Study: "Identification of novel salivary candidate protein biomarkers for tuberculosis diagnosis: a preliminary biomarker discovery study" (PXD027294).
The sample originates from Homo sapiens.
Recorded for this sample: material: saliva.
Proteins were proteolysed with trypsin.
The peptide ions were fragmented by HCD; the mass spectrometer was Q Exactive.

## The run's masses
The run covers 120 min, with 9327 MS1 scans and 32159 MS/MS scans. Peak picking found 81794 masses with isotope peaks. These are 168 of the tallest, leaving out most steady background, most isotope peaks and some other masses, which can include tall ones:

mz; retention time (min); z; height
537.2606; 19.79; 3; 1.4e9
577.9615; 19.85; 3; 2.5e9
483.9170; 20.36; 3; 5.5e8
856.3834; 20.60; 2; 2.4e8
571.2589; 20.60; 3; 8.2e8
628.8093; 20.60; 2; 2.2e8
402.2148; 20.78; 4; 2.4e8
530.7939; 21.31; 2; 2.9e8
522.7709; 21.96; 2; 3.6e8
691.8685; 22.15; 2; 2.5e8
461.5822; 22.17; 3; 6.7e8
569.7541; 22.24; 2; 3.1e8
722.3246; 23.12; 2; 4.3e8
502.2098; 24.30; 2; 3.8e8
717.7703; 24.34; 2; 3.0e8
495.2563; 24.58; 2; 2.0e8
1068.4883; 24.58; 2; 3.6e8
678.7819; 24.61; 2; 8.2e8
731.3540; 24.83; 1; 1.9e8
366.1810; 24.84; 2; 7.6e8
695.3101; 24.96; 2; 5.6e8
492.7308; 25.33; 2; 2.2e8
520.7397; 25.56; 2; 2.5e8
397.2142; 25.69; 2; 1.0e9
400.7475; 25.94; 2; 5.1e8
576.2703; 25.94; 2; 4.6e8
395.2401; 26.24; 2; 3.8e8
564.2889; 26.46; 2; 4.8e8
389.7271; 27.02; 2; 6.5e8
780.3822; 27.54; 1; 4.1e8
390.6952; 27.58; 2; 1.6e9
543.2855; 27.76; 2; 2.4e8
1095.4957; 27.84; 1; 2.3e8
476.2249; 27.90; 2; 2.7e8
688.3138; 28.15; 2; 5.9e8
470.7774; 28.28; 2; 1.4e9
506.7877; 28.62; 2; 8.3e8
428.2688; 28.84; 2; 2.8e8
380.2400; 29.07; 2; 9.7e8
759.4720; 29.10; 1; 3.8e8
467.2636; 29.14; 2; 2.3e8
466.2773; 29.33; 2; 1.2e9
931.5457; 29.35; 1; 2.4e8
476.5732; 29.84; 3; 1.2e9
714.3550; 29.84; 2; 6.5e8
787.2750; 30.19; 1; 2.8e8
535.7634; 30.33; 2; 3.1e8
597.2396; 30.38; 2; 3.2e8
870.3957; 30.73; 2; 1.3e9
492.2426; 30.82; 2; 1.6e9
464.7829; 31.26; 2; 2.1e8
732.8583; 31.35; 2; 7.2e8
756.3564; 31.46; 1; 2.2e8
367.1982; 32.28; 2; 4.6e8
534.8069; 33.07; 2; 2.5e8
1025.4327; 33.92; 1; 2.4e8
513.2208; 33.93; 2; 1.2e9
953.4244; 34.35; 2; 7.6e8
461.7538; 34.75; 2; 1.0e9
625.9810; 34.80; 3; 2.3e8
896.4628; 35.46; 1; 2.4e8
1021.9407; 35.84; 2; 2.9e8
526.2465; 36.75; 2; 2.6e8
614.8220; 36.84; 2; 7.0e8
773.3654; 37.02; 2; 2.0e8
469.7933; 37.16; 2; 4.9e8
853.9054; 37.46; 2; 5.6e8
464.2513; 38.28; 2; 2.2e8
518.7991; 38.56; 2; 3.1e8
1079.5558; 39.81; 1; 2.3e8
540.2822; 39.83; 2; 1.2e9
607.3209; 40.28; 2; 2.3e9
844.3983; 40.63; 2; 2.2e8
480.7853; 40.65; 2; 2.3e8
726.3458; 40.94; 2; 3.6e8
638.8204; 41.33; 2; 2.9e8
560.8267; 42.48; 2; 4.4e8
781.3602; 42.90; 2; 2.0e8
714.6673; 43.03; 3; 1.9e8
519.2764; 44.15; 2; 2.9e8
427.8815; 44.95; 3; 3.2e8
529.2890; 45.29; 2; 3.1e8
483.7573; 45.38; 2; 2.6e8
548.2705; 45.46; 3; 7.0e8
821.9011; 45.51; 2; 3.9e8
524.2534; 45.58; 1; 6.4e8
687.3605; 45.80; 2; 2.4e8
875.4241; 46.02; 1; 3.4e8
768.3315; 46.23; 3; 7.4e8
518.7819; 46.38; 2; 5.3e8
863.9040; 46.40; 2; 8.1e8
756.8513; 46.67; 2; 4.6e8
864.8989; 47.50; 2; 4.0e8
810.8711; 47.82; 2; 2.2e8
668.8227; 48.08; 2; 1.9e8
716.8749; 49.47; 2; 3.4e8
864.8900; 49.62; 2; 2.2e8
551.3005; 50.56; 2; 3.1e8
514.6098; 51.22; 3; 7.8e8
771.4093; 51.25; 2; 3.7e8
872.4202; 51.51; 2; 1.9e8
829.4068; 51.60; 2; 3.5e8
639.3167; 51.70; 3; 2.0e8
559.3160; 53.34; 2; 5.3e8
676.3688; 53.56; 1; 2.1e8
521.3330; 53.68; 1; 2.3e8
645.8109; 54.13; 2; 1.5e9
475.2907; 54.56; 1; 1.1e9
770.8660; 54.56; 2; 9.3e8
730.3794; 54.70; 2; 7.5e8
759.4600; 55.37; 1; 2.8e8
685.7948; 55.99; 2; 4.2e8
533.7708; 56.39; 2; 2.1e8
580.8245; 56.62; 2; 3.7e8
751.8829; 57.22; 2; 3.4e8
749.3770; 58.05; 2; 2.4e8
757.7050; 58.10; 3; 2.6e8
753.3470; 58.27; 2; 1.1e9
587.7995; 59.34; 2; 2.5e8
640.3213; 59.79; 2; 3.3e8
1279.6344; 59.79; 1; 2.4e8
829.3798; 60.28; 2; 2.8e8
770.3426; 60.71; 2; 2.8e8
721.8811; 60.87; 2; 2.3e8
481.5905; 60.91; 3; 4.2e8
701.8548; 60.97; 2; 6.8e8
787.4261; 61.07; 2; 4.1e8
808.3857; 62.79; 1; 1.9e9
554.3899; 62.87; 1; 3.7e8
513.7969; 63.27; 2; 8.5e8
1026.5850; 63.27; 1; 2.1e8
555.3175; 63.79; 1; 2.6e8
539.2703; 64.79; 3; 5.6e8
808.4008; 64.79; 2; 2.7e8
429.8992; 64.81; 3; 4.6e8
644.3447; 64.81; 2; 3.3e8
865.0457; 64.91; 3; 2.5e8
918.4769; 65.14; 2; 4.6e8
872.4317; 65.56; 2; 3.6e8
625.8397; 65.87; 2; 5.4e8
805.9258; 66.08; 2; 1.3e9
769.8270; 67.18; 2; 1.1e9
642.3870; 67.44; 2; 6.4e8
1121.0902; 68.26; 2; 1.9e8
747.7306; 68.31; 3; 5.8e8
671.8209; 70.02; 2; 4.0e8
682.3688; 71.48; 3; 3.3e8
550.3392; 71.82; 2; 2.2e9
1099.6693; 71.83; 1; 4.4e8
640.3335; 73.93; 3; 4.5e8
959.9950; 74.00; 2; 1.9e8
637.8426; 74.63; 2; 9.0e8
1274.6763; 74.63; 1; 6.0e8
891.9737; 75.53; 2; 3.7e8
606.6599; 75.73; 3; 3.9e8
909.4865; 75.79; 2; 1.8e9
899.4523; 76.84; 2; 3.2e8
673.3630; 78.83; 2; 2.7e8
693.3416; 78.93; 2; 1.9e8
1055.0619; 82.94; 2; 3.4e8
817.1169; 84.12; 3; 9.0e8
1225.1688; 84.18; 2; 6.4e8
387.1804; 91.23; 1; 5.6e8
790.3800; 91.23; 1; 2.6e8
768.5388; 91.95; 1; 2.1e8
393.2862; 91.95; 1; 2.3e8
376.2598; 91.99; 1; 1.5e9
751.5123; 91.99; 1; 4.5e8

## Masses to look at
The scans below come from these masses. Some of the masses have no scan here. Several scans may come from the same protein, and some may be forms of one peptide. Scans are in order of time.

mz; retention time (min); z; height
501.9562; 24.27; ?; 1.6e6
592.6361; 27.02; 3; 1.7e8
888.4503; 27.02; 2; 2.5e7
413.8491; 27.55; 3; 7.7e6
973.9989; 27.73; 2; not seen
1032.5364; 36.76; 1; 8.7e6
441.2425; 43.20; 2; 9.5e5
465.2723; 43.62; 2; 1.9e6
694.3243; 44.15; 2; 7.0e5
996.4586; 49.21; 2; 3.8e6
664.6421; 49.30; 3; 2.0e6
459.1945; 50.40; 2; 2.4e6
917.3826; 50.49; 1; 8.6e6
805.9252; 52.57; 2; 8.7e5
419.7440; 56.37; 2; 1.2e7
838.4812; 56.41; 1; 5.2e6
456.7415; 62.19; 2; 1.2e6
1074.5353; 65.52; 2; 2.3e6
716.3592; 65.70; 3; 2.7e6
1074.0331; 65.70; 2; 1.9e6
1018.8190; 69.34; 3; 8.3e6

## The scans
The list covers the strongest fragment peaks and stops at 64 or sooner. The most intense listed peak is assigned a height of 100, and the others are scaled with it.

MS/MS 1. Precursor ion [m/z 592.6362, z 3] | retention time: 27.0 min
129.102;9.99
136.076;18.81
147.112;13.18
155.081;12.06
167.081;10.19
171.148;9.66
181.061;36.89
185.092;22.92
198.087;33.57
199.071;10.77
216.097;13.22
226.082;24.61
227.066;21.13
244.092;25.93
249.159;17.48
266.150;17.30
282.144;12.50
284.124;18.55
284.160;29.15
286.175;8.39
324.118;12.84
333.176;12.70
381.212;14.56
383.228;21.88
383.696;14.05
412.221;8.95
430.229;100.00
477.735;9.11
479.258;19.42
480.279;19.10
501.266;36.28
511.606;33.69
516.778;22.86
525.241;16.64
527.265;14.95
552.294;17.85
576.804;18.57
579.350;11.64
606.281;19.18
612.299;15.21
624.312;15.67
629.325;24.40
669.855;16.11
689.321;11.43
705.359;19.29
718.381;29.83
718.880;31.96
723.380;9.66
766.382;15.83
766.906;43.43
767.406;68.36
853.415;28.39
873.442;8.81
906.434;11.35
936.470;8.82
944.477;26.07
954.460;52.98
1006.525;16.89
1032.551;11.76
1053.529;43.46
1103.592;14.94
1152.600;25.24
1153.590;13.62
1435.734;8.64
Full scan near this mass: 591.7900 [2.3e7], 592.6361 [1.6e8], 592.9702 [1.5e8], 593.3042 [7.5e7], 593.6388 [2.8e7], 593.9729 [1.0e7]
Marked peaks:
y1	147.112
y3	333.176
y4	430.229
y5	501.266
y6	629.325
y7	766.382
y7(2+)	383.696
y8	853.415
y9	954.460
y9(2+)	477.735
y10	1053.529
y10(2+)	527.265
y11	1152.600
y11(2+)	576.804
y13(2+)	669.855
y14(2+)	718.381
y14(3+)	479.258
y15(2+)	766.906
y15(3+)	511.606
b2	244.092
y1-18	129.102
y4-18	412.221
y6-17	612.299
b2-18	226.082
b2-17	227.066
b3-17	324.118
b6-18	606.281
b7-18	705.359
a2	216.097
PG internal	155.081
PS-18 internal	167.081
PS internal	185.092
PSV-18 internal	266.150
PPS internal	282.144
PGE internal	284.124
PSV internal	284.160
SVV internal	286.175
PPSV internal	381.212
PSVV internal	383.228
PPSVV internal	480.279
PPSVVV internal	579.350
y14(2+) 13C	718.880
y15(2+) 13C	767.406
Possible peptides:
1. QDPPSVVVTSHQAPGEK [99%]
From: Zinc-alpha-2-glycoprotein (AZGP1, P25311)

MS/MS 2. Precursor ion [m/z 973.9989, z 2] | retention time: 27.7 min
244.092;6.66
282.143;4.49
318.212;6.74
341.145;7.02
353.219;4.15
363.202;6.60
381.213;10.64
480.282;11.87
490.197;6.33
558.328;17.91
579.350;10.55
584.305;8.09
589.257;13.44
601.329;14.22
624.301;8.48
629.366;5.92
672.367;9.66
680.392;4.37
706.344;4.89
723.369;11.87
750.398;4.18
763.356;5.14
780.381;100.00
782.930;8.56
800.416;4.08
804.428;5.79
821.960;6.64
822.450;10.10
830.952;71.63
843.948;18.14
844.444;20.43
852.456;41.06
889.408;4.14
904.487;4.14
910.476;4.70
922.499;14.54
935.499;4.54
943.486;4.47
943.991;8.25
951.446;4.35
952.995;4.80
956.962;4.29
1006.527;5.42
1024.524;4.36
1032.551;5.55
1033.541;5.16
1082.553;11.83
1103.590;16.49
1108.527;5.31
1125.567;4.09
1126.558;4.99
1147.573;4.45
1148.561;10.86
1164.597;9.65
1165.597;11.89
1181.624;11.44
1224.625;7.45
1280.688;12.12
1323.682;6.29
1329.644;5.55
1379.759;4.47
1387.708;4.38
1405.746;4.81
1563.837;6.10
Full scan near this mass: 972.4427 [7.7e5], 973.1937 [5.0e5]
Compared with scan 1, this peptide measures about 171.10 Da heavier. Shared peaks include that scan's b2. Moved by the same mass: scan 1's y1 to 318.212 (y2 here), y4 to 601.329 (y5 here), y5 to 672.367 (y6 here), y6 to 800.416 (y7 here), y8 to 1024.524 (y9 here).
Marked peaks:
y2	318.212
y5	601.329
y6	672.367
y7	800.416
y9	1024.524
y10	1125.567
y11	1224.625
y12	1323.682
y16(2+)	852.456
b2	244.092
b3	341.145
b6	624.301
b7	723.369
b8	822.450
b11	1147.573
y5-17	584.305
y10-17	1108.527
y13-17	1405.746
y16-17(2+)	843.948
b7-17	706.344
b8-18	804.428
b13-17	1329.644
PPS internal	282.143
PPSV internal	381.213
PPSVV internal	480.282
PPSVVV internal	579.350
y16-17(2+) 13C	844.444
Possible peptides:
1. QDPPSVVVTSHQAPGEK(+43.01)K [80%]
2. QDPPSVVVTSHQAPGEKK(+43.01) [5%]
These differ only in where the modification sits.
From: Zinc-alpha-2-glycoprotein (AZGP1, P25311)

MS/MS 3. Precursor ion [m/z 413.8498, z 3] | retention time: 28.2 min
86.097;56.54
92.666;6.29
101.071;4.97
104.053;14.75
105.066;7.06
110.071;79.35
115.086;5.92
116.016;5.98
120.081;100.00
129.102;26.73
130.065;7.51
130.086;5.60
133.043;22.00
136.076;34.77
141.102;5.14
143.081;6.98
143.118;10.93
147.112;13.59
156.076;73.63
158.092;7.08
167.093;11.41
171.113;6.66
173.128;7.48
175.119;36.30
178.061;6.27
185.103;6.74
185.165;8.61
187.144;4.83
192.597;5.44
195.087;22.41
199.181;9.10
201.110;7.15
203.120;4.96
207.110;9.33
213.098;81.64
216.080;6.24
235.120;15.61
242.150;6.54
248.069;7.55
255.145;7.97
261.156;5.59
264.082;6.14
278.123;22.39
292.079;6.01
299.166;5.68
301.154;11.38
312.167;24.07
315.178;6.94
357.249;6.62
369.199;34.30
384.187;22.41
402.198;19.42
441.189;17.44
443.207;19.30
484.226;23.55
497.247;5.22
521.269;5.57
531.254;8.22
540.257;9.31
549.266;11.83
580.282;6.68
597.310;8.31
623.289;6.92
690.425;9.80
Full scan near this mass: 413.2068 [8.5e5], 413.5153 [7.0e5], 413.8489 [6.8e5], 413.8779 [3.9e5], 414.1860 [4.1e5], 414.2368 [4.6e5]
Marked peaks:
y4	402.198
y5	549.266
y4-18	384.187
y5-18	531.254
L/I immonium	86.097
Q immonium	101.071
M immonium	104.053
F immonium	120.081
Possible peptides:
1. MDLENSFQASP at M+1 [50%]
From: Isoform 2 of Non-homologous end-joining factor 1 (NHEJ1, Q9H9Q4-2), if the peptide is right

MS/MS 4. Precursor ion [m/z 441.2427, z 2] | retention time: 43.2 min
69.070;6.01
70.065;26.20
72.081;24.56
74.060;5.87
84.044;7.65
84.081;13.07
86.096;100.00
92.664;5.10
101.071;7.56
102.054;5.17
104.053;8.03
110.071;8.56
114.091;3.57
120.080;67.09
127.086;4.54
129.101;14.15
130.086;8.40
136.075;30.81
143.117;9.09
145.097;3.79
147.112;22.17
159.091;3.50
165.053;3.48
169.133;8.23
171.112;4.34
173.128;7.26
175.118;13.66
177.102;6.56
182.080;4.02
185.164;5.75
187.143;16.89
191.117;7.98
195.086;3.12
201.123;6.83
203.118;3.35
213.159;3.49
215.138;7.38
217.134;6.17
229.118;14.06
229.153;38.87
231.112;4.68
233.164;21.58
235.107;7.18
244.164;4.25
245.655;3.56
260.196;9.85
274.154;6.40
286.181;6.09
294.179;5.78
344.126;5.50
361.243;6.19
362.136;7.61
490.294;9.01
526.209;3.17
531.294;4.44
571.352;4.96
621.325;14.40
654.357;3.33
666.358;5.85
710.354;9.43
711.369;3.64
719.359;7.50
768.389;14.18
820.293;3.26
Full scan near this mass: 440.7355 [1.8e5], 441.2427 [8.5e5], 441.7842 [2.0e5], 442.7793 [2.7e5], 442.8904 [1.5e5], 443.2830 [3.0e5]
Marked peaks:
y1	147.112
y2	260.196
y3	361.243
y5	621.325
y6	768.389
y1-18	129.101
y1-17	130.086
a2	233.164
MET-18 internal	344.126
MET internal	362.136
T immonium	74.060
E-18 immonium	84.044
K-17 immonium	84.081
L/I immonium	86.096
E immonium	102.054
M immonium	104.053
F immonium	120.080
Possible peptides:
1. IFMETLK [95%]
From: Zinc-alpha-2-glycoprotein (AZGP1, P25311)

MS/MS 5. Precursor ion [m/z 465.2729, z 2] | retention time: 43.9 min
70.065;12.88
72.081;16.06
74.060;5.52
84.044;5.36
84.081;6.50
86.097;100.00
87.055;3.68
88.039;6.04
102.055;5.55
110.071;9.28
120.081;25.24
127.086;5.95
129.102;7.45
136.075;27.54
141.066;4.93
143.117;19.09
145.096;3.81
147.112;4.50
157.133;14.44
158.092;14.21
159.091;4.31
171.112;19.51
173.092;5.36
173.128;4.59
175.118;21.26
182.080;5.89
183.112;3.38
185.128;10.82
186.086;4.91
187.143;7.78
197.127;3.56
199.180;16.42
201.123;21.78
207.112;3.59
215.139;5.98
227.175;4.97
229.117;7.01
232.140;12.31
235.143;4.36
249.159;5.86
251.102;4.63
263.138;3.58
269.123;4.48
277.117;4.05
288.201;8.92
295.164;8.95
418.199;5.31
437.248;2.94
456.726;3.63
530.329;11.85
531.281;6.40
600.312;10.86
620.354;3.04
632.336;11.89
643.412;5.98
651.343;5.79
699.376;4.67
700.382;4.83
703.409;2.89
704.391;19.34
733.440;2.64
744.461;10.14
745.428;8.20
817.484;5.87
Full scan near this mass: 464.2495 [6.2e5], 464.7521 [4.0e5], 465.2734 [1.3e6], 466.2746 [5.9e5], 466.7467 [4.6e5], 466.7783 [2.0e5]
Marked peaks:
y1	175.118
y2	232.140
y4	418.199
y5	531.281
y6	632.336
y7	745.428
b2	185.128
y1-17	158.092
a2	157.133
T immonium	74.060
L/I immonium	86.097
D immonium	88.039
Possible peptides:
1. ALLTLADGR [85%]
From: Annexin A3 (ANXA3, P12429)

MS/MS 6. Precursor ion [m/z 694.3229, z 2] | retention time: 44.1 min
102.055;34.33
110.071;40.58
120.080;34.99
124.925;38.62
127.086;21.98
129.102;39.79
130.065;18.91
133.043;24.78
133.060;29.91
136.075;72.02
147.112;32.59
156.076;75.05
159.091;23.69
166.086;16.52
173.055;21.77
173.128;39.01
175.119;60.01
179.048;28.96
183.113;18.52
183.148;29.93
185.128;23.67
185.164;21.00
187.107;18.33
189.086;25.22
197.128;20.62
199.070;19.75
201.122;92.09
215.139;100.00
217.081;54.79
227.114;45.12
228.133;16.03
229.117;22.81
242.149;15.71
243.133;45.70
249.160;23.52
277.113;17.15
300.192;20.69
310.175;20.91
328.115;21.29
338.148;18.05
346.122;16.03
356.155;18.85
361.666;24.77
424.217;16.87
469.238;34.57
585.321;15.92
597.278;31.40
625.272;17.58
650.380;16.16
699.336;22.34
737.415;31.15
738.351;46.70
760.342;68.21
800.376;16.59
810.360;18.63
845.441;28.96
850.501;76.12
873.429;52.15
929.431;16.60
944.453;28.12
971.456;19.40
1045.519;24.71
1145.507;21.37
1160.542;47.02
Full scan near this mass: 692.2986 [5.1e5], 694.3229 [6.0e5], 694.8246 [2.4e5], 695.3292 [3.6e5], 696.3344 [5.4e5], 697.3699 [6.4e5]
Marked peaks:
y1	156.076
y2	227.114
y3	356.155
y4	469.238
y8	929.431
y10	1145.507
b2	243.133
y3-18	338.148
a2	215.139
ESE-18 internal	328.115
ESE internal	346.122
E immonium	102.055
H immonium	110.071
Possible peptides:
1. LESEETMVLEAH [99%]
From: Complement C3 (C3, P01024)

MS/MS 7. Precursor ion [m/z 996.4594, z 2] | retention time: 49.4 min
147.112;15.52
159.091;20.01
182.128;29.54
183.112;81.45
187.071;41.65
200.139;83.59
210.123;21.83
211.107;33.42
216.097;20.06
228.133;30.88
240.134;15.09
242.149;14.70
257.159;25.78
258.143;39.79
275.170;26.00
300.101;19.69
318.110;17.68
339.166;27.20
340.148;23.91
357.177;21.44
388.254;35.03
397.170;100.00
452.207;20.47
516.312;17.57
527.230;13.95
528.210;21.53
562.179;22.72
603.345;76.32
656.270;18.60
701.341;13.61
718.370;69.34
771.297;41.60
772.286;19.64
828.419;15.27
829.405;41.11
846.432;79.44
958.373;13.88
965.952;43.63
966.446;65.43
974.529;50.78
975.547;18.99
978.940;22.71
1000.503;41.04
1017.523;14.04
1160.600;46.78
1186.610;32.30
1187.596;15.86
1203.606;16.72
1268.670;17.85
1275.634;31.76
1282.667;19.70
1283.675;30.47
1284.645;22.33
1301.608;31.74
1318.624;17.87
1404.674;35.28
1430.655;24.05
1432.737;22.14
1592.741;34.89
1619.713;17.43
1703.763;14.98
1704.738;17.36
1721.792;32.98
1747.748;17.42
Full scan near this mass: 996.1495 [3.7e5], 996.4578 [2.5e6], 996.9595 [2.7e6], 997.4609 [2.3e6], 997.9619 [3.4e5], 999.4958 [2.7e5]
Marked peaks:
y1	147.112
y2	275.170
y3	388.254
y4	516.312
y5	603.345
y6	718.370
y7	846.432
y8	1017.523
y9	1203.606
y10	1318.624
b2	228.133
b3	357.177
y2-18	257.159
y2-17	258.143
y6-17	701.341
y7-18	828.419
y7-17	829.405
y8-17	1000.503
y10-17	1301.608
y11-17	1430.655
y14-17	1747.748
b2-18	210.123
b2-17	211.107
b3-18	339.166
b3-17	340.148
b4-17	397.170
b5-18	527.230
b5-17	528.210
b6-18	656.270
b7-18	771.297
b7-17	772.286
a2	200.139
EG internal	187.071
SQ internal	216.097
QL internal	242.149
EGM-18 internal	300.101
EGM internal	318.110
W immonium	159.091
Possible peptides:
1. QVEGMEDWK(+43.01)QDSQLQK [90%]
From: Zinc-alpha-2-glycoprotein (AZGP1, P25311)

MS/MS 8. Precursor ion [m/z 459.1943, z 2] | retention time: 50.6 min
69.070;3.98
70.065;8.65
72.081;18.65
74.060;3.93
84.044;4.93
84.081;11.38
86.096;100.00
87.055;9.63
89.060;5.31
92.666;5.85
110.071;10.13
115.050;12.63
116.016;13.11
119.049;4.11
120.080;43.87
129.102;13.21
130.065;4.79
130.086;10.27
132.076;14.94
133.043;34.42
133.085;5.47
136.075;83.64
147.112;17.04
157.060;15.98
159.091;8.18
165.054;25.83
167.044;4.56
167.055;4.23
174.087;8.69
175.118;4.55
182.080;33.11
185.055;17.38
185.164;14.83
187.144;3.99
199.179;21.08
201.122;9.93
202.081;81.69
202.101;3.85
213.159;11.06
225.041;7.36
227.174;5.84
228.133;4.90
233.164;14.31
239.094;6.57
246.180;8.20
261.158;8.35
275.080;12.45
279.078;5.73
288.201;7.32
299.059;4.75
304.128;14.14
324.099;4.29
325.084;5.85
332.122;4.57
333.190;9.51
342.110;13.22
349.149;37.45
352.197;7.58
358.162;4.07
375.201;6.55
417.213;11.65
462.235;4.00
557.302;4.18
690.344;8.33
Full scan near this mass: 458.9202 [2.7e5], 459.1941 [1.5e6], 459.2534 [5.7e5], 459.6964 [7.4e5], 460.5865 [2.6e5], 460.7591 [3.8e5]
Marked peaks:
y1	182.080
y2	342.110
b2	202.081
b3	349.149
b4	462.235
y2-18	324.099
b2-17	185.055
b3-17	332.122
a2	174.087
LN internal	228.133
FL-28 internal	233.164
FL internal	261.158
NC(+57.02) internal	275.080
NFL internal	375.201
L/I immonium	86.096
N immonium	87.055
F immonium	120.080
C(cam) immonium	133.043
Y immonium	136.075
Possible peptides:
1. SNFLNC(+57.02)Y [95%]
From: Beta-2-microglobulin (B2M, P61769)

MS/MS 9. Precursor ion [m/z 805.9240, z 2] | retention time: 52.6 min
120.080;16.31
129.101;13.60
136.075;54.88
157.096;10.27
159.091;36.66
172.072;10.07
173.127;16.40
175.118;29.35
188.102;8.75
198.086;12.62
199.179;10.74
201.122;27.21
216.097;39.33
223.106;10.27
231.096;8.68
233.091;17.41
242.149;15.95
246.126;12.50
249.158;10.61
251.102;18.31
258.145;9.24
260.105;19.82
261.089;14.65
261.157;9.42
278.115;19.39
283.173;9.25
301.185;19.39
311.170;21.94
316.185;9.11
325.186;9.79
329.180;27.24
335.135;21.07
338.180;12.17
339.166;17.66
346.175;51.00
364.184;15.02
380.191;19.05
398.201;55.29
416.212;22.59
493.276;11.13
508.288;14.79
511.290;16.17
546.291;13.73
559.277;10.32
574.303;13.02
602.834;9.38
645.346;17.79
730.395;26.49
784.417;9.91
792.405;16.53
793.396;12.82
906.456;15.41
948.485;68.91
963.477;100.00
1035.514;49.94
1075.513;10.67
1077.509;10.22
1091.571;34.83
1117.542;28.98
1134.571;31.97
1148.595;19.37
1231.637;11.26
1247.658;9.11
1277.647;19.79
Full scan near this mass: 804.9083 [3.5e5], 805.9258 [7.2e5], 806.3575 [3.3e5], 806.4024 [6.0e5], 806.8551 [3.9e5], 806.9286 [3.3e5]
Marked peaks:
y1	175.118
y2	338.180
y4	508.288
y5	645.346
y6	792.405
y7	906.456
y8	963.477
y9	1134.571
y10	1247.658
b2	251.102
b3	364.184
y9-17	1117.542
y9-17(2+)	559.277
b2-18	233.091
b3-18	346.175
b8-18	948.485
a2	223.106
GN internal	172.072
SL-28 internal	173.127
SL internal	201.122
F immonium	120.080
Y immonium	136.075
Possible peptides:
1. YSLIK(+43.01)GNFHAVYR [80%]
From: Protein S100-A8 (S100A8, P05109), if the peptide is right

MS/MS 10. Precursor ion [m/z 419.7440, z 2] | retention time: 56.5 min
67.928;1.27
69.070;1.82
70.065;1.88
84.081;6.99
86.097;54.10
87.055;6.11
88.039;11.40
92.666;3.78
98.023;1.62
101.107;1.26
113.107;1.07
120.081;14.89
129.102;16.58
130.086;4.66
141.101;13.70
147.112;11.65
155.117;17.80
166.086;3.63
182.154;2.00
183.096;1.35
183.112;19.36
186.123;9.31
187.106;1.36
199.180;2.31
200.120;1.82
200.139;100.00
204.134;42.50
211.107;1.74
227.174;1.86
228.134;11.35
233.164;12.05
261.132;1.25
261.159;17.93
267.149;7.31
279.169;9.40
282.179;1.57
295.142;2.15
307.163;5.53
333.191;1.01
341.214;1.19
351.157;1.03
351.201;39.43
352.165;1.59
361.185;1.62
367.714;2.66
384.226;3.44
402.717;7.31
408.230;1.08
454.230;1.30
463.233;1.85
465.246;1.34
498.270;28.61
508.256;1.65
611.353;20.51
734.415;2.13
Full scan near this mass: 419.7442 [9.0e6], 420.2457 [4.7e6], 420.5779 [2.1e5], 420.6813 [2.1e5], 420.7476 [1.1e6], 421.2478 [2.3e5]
Marked peaks:
y1	147.112
y2	204.134
y3	351.201
y4	498.270
y5	611.353
b2	228.134
b3	341.214
y1-18	129.102
y1-17	130.086
y2-18	186.123
y2-17	187.106
y3-18	333.191
b2-17	211.107
a1	87.055
a2	200.139
II-28 internal	199.180
II internal	227.174
IF-28 internal	233.164
IF internal	261.159
FF-28 internal	267.149
FF internal	295.142
FFG internal	352.165
IFFG internal	465.246
K-17 immonium	84.081
L/I immonium	86.097
K immonium	101.107
F immonium	120.081
Possible peptides:
1. NIIFFGK [99%]
From: Serpin B5 (SERPINB5, P36952)

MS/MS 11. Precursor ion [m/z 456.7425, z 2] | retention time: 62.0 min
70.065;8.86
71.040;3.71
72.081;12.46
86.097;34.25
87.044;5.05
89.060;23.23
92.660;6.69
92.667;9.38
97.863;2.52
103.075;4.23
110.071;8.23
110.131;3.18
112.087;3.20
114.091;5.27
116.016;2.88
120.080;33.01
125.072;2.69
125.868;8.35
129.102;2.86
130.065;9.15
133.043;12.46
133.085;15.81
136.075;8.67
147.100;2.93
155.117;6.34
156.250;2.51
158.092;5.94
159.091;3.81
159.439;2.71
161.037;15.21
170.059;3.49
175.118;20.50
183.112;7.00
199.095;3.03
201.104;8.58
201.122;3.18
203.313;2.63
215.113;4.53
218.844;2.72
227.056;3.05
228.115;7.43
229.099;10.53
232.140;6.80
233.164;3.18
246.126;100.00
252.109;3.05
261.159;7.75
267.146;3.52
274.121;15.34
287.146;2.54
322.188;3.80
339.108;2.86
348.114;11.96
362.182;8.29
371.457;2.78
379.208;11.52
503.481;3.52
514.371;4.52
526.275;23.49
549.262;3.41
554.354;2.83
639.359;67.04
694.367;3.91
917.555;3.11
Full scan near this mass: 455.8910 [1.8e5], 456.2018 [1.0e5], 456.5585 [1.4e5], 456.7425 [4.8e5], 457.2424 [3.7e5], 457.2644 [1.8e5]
Marked peaks:
y1	175.118
y2	232.140
y3	379.208
y4	526.275
y5	639.359
b2	274.121
y1-17	158.092
y2-17	215.113
y3-17	362.182
a1	133.043
a2	246.126
LF-28 internal	233.164
LF internal	261.159
L/I immonium	86.097
R-17 immonium	112.087
F immonium	120.080
Possible peptides:
1. C(+57.02)ILFFGR [99%]
From: Plasminogen activator inhibitor 2 (SERPINB2, P05120)

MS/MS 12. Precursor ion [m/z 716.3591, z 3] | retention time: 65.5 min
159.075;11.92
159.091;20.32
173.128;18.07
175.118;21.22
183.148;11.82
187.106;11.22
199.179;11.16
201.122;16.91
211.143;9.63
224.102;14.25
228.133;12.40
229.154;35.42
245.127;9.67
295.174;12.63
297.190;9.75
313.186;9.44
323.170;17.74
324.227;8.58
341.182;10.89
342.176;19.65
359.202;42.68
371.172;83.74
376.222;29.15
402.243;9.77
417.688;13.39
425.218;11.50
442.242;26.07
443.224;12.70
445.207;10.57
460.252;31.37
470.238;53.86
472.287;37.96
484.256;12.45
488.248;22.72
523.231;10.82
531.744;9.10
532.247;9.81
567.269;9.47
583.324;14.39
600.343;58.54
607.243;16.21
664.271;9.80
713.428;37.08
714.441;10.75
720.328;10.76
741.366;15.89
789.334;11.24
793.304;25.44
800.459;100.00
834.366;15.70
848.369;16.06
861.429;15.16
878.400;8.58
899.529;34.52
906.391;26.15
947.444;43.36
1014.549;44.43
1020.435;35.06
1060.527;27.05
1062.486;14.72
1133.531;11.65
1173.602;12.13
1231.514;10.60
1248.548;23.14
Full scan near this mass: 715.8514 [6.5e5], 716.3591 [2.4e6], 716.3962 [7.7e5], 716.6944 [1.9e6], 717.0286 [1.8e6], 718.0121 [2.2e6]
Marked peaks:
y1	175.118
y3	359.202
y4	472.287
y5	600.343
y6	713.428
y7	800.459
y8	899.529
y9	1014.549
b6	664.271
b7	793.304
b8	906.391
b9	1020.435
b10	1133.531
b10(2+)	567.269
b11	1248.548
y2-17	245.127
y3-17	342.176
y4-17(2+)	228.133
y5-17	583.324
b11-17	1231.514
a2	159.075
a8	878.400
SL-28 internal	173.128
LP-28 internal	183.148
VS internal	187.106
SL internal	201.122
LP internal	211.143
PDHQE internal	607.243
PDHQEL internal	720.328
Possible peptides:
1. DAPDHQELNLDVSLQLPSR [99%]
From: Complement C3 (C3, P01024)

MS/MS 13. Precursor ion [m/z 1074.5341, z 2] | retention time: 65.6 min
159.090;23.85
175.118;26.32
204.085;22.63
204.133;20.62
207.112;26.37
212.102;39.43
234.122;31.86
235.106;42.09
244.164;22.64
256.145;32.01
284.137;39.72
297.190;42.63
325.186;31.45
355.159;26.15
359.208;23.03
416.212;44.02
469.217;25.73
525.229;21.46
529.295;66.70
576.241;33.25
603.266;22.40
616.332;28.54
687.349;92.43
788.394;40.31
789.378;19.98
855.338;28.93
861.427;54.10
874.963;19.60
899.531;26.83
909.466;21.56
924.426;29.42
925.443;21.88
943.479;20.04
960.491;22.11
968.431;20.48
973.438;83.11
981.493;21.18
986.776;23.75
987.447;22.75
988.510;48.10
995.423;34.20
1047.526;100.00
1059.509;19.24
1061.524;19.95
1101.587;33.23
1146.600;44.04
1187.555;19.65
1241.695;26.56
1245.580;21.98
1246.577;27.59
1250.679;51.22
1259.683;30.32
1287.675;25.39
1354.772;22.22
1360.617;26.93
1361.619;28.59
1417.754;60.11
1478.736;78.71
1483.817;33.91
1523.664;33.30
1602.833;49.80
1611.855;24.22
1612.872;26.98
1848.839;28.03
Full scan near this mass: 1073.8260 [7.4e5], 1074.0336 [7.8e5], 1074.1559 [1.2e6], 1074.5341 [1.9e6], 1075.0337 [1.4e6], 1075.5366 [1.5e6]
Marked peaks: -
Possible peptides: no reliable match

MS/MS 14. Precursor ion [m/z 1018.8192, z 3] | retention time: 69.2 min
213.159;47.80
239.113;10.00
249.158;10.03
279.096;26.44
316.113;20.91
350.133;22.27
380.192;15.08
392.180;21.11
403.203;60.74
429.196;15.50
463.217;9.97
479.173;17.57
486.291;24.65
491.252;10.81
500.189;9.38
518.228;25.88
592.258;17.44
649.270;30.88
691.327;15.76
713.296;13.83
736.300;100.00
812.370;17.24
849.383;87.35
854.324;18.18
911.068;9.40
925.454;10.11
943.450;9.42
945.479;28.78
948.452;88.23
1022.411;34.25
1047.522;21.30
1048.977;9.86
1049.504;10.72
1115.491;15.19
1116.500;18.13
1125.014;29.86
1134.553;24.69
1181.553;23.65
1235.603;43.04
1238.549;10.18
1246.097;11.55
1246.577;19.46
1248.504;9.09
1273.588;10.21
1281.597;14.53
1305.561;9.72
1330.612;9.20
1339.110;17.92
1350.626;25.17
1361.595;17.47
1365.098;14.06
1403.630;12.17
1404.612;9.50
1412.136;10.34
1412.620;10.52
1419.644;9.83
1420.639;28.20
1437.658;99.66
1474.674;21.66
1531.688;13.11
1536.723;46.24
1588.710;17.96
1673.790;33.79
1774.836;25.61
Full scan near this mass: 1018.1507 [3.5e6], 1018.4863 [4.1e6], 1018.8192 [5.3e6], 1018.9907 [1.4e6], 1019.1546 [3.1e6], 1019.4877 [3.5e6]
Marked peaks:
y3	403.203
y4	518.228
y5	649.270
y6	736.300
y7	849.383
y8	948.452
y9	1047.522
y10	1134.553
y11	1235.603
y12	1350.626
y13	1437.658
y16	1774.836
y20(2+)	1125.014
y21(2+)	1181.553
y23(2+)	1281.597
y24(2+)	1339.110
y25(2+)	1420.639
y13-18	1419.644
y20-17(2+)	1116.500
y25-17(2+)	1412.136
VL internal	213.159
YD internal	279.096
DAE internal	316.113
YDA internal	350.133
LYD internal	392.180
DAEL internal	429.196
LYDA internal	463.217
YDAE internal	479.173
Possible peptides:
1. TLYDAELSQMQSHISDTSVVLSMDNNR [90%]
From: Keratin, type II cytoskeletal 3 (KRT3, P12035) (or a close relative), a common contaminant

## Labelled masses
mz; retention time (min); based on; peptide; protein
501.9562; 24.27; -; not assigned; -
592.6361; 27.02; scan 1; QDPPSVVVTSHQAPGEK; AZGP1
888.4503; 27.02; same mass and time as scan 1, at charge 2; QDPPSVVVTSHQAPGEK; AZGP1
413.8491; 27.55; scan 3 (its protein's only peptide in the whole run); MDLENSFQASP at M+1 (only a guess); NHEJ1, if the peptide is right (rests on one peptide)
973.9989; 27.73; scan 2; QDPPSVVVTSHQAPGEK(+43.01)K (site uncertain); AZGP1
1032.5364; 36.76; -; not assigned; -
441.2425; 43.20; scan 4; IFMETLK; AZGP1
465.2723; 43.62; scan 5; ALLTLADGR; ANXA3
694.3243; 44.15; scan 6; LESEETMVLEAH; C3
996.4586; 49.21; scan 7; QVEGMEDWK(+43.01)QDSQLQK; AZGP1
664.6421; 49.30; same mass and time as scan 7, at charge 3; QVEGMEDWK(+43.01)QDSQLQK; AZGP1
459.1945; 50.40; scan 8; SNFLNC(+57.02)Y; B2M
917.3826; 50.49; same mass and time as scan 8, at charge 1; SNFLNC(+57.02)Y; B2M
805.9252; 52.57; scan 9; YSLIK(+43.01)GNFHAVYR (uncertain); S100A8, if the peptide is right
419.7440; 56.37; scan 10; NIIFFGK; SERPINB5
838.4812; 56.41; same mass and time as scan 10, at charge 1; NIIFFGK; SERPINB5
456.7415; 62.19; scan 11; C(+57.02)ILFFGR; SERPINB2
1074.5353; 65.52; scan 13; not assigned; -
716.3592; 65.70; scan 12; DAPDHQELNLDVSLQLPSR; C3
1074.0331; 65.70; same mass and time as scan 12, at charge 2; DAPDHQELNLDVSLQLPSR; C3
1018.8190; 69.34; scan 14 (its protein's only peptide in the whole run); TLYDAELSQMQSHISDTSVVLSMDNNR; KRT3 (or a close relative), a contaminant (rests on one peptide)

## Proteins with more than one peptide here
- Scans 1, 2, 4 and 7: 4 peptides of Zinc-alpha-2-glycoprotein (AZGP1, P25311). These scans cover residues 76-91, 96-102 and 204-221 of its 298 residues.
- Scans 6 and 12: 2 peptides of Complement C3 (C3, P01024). These scans cover residues 36-47 and 1285-1303 of its 1663 residues.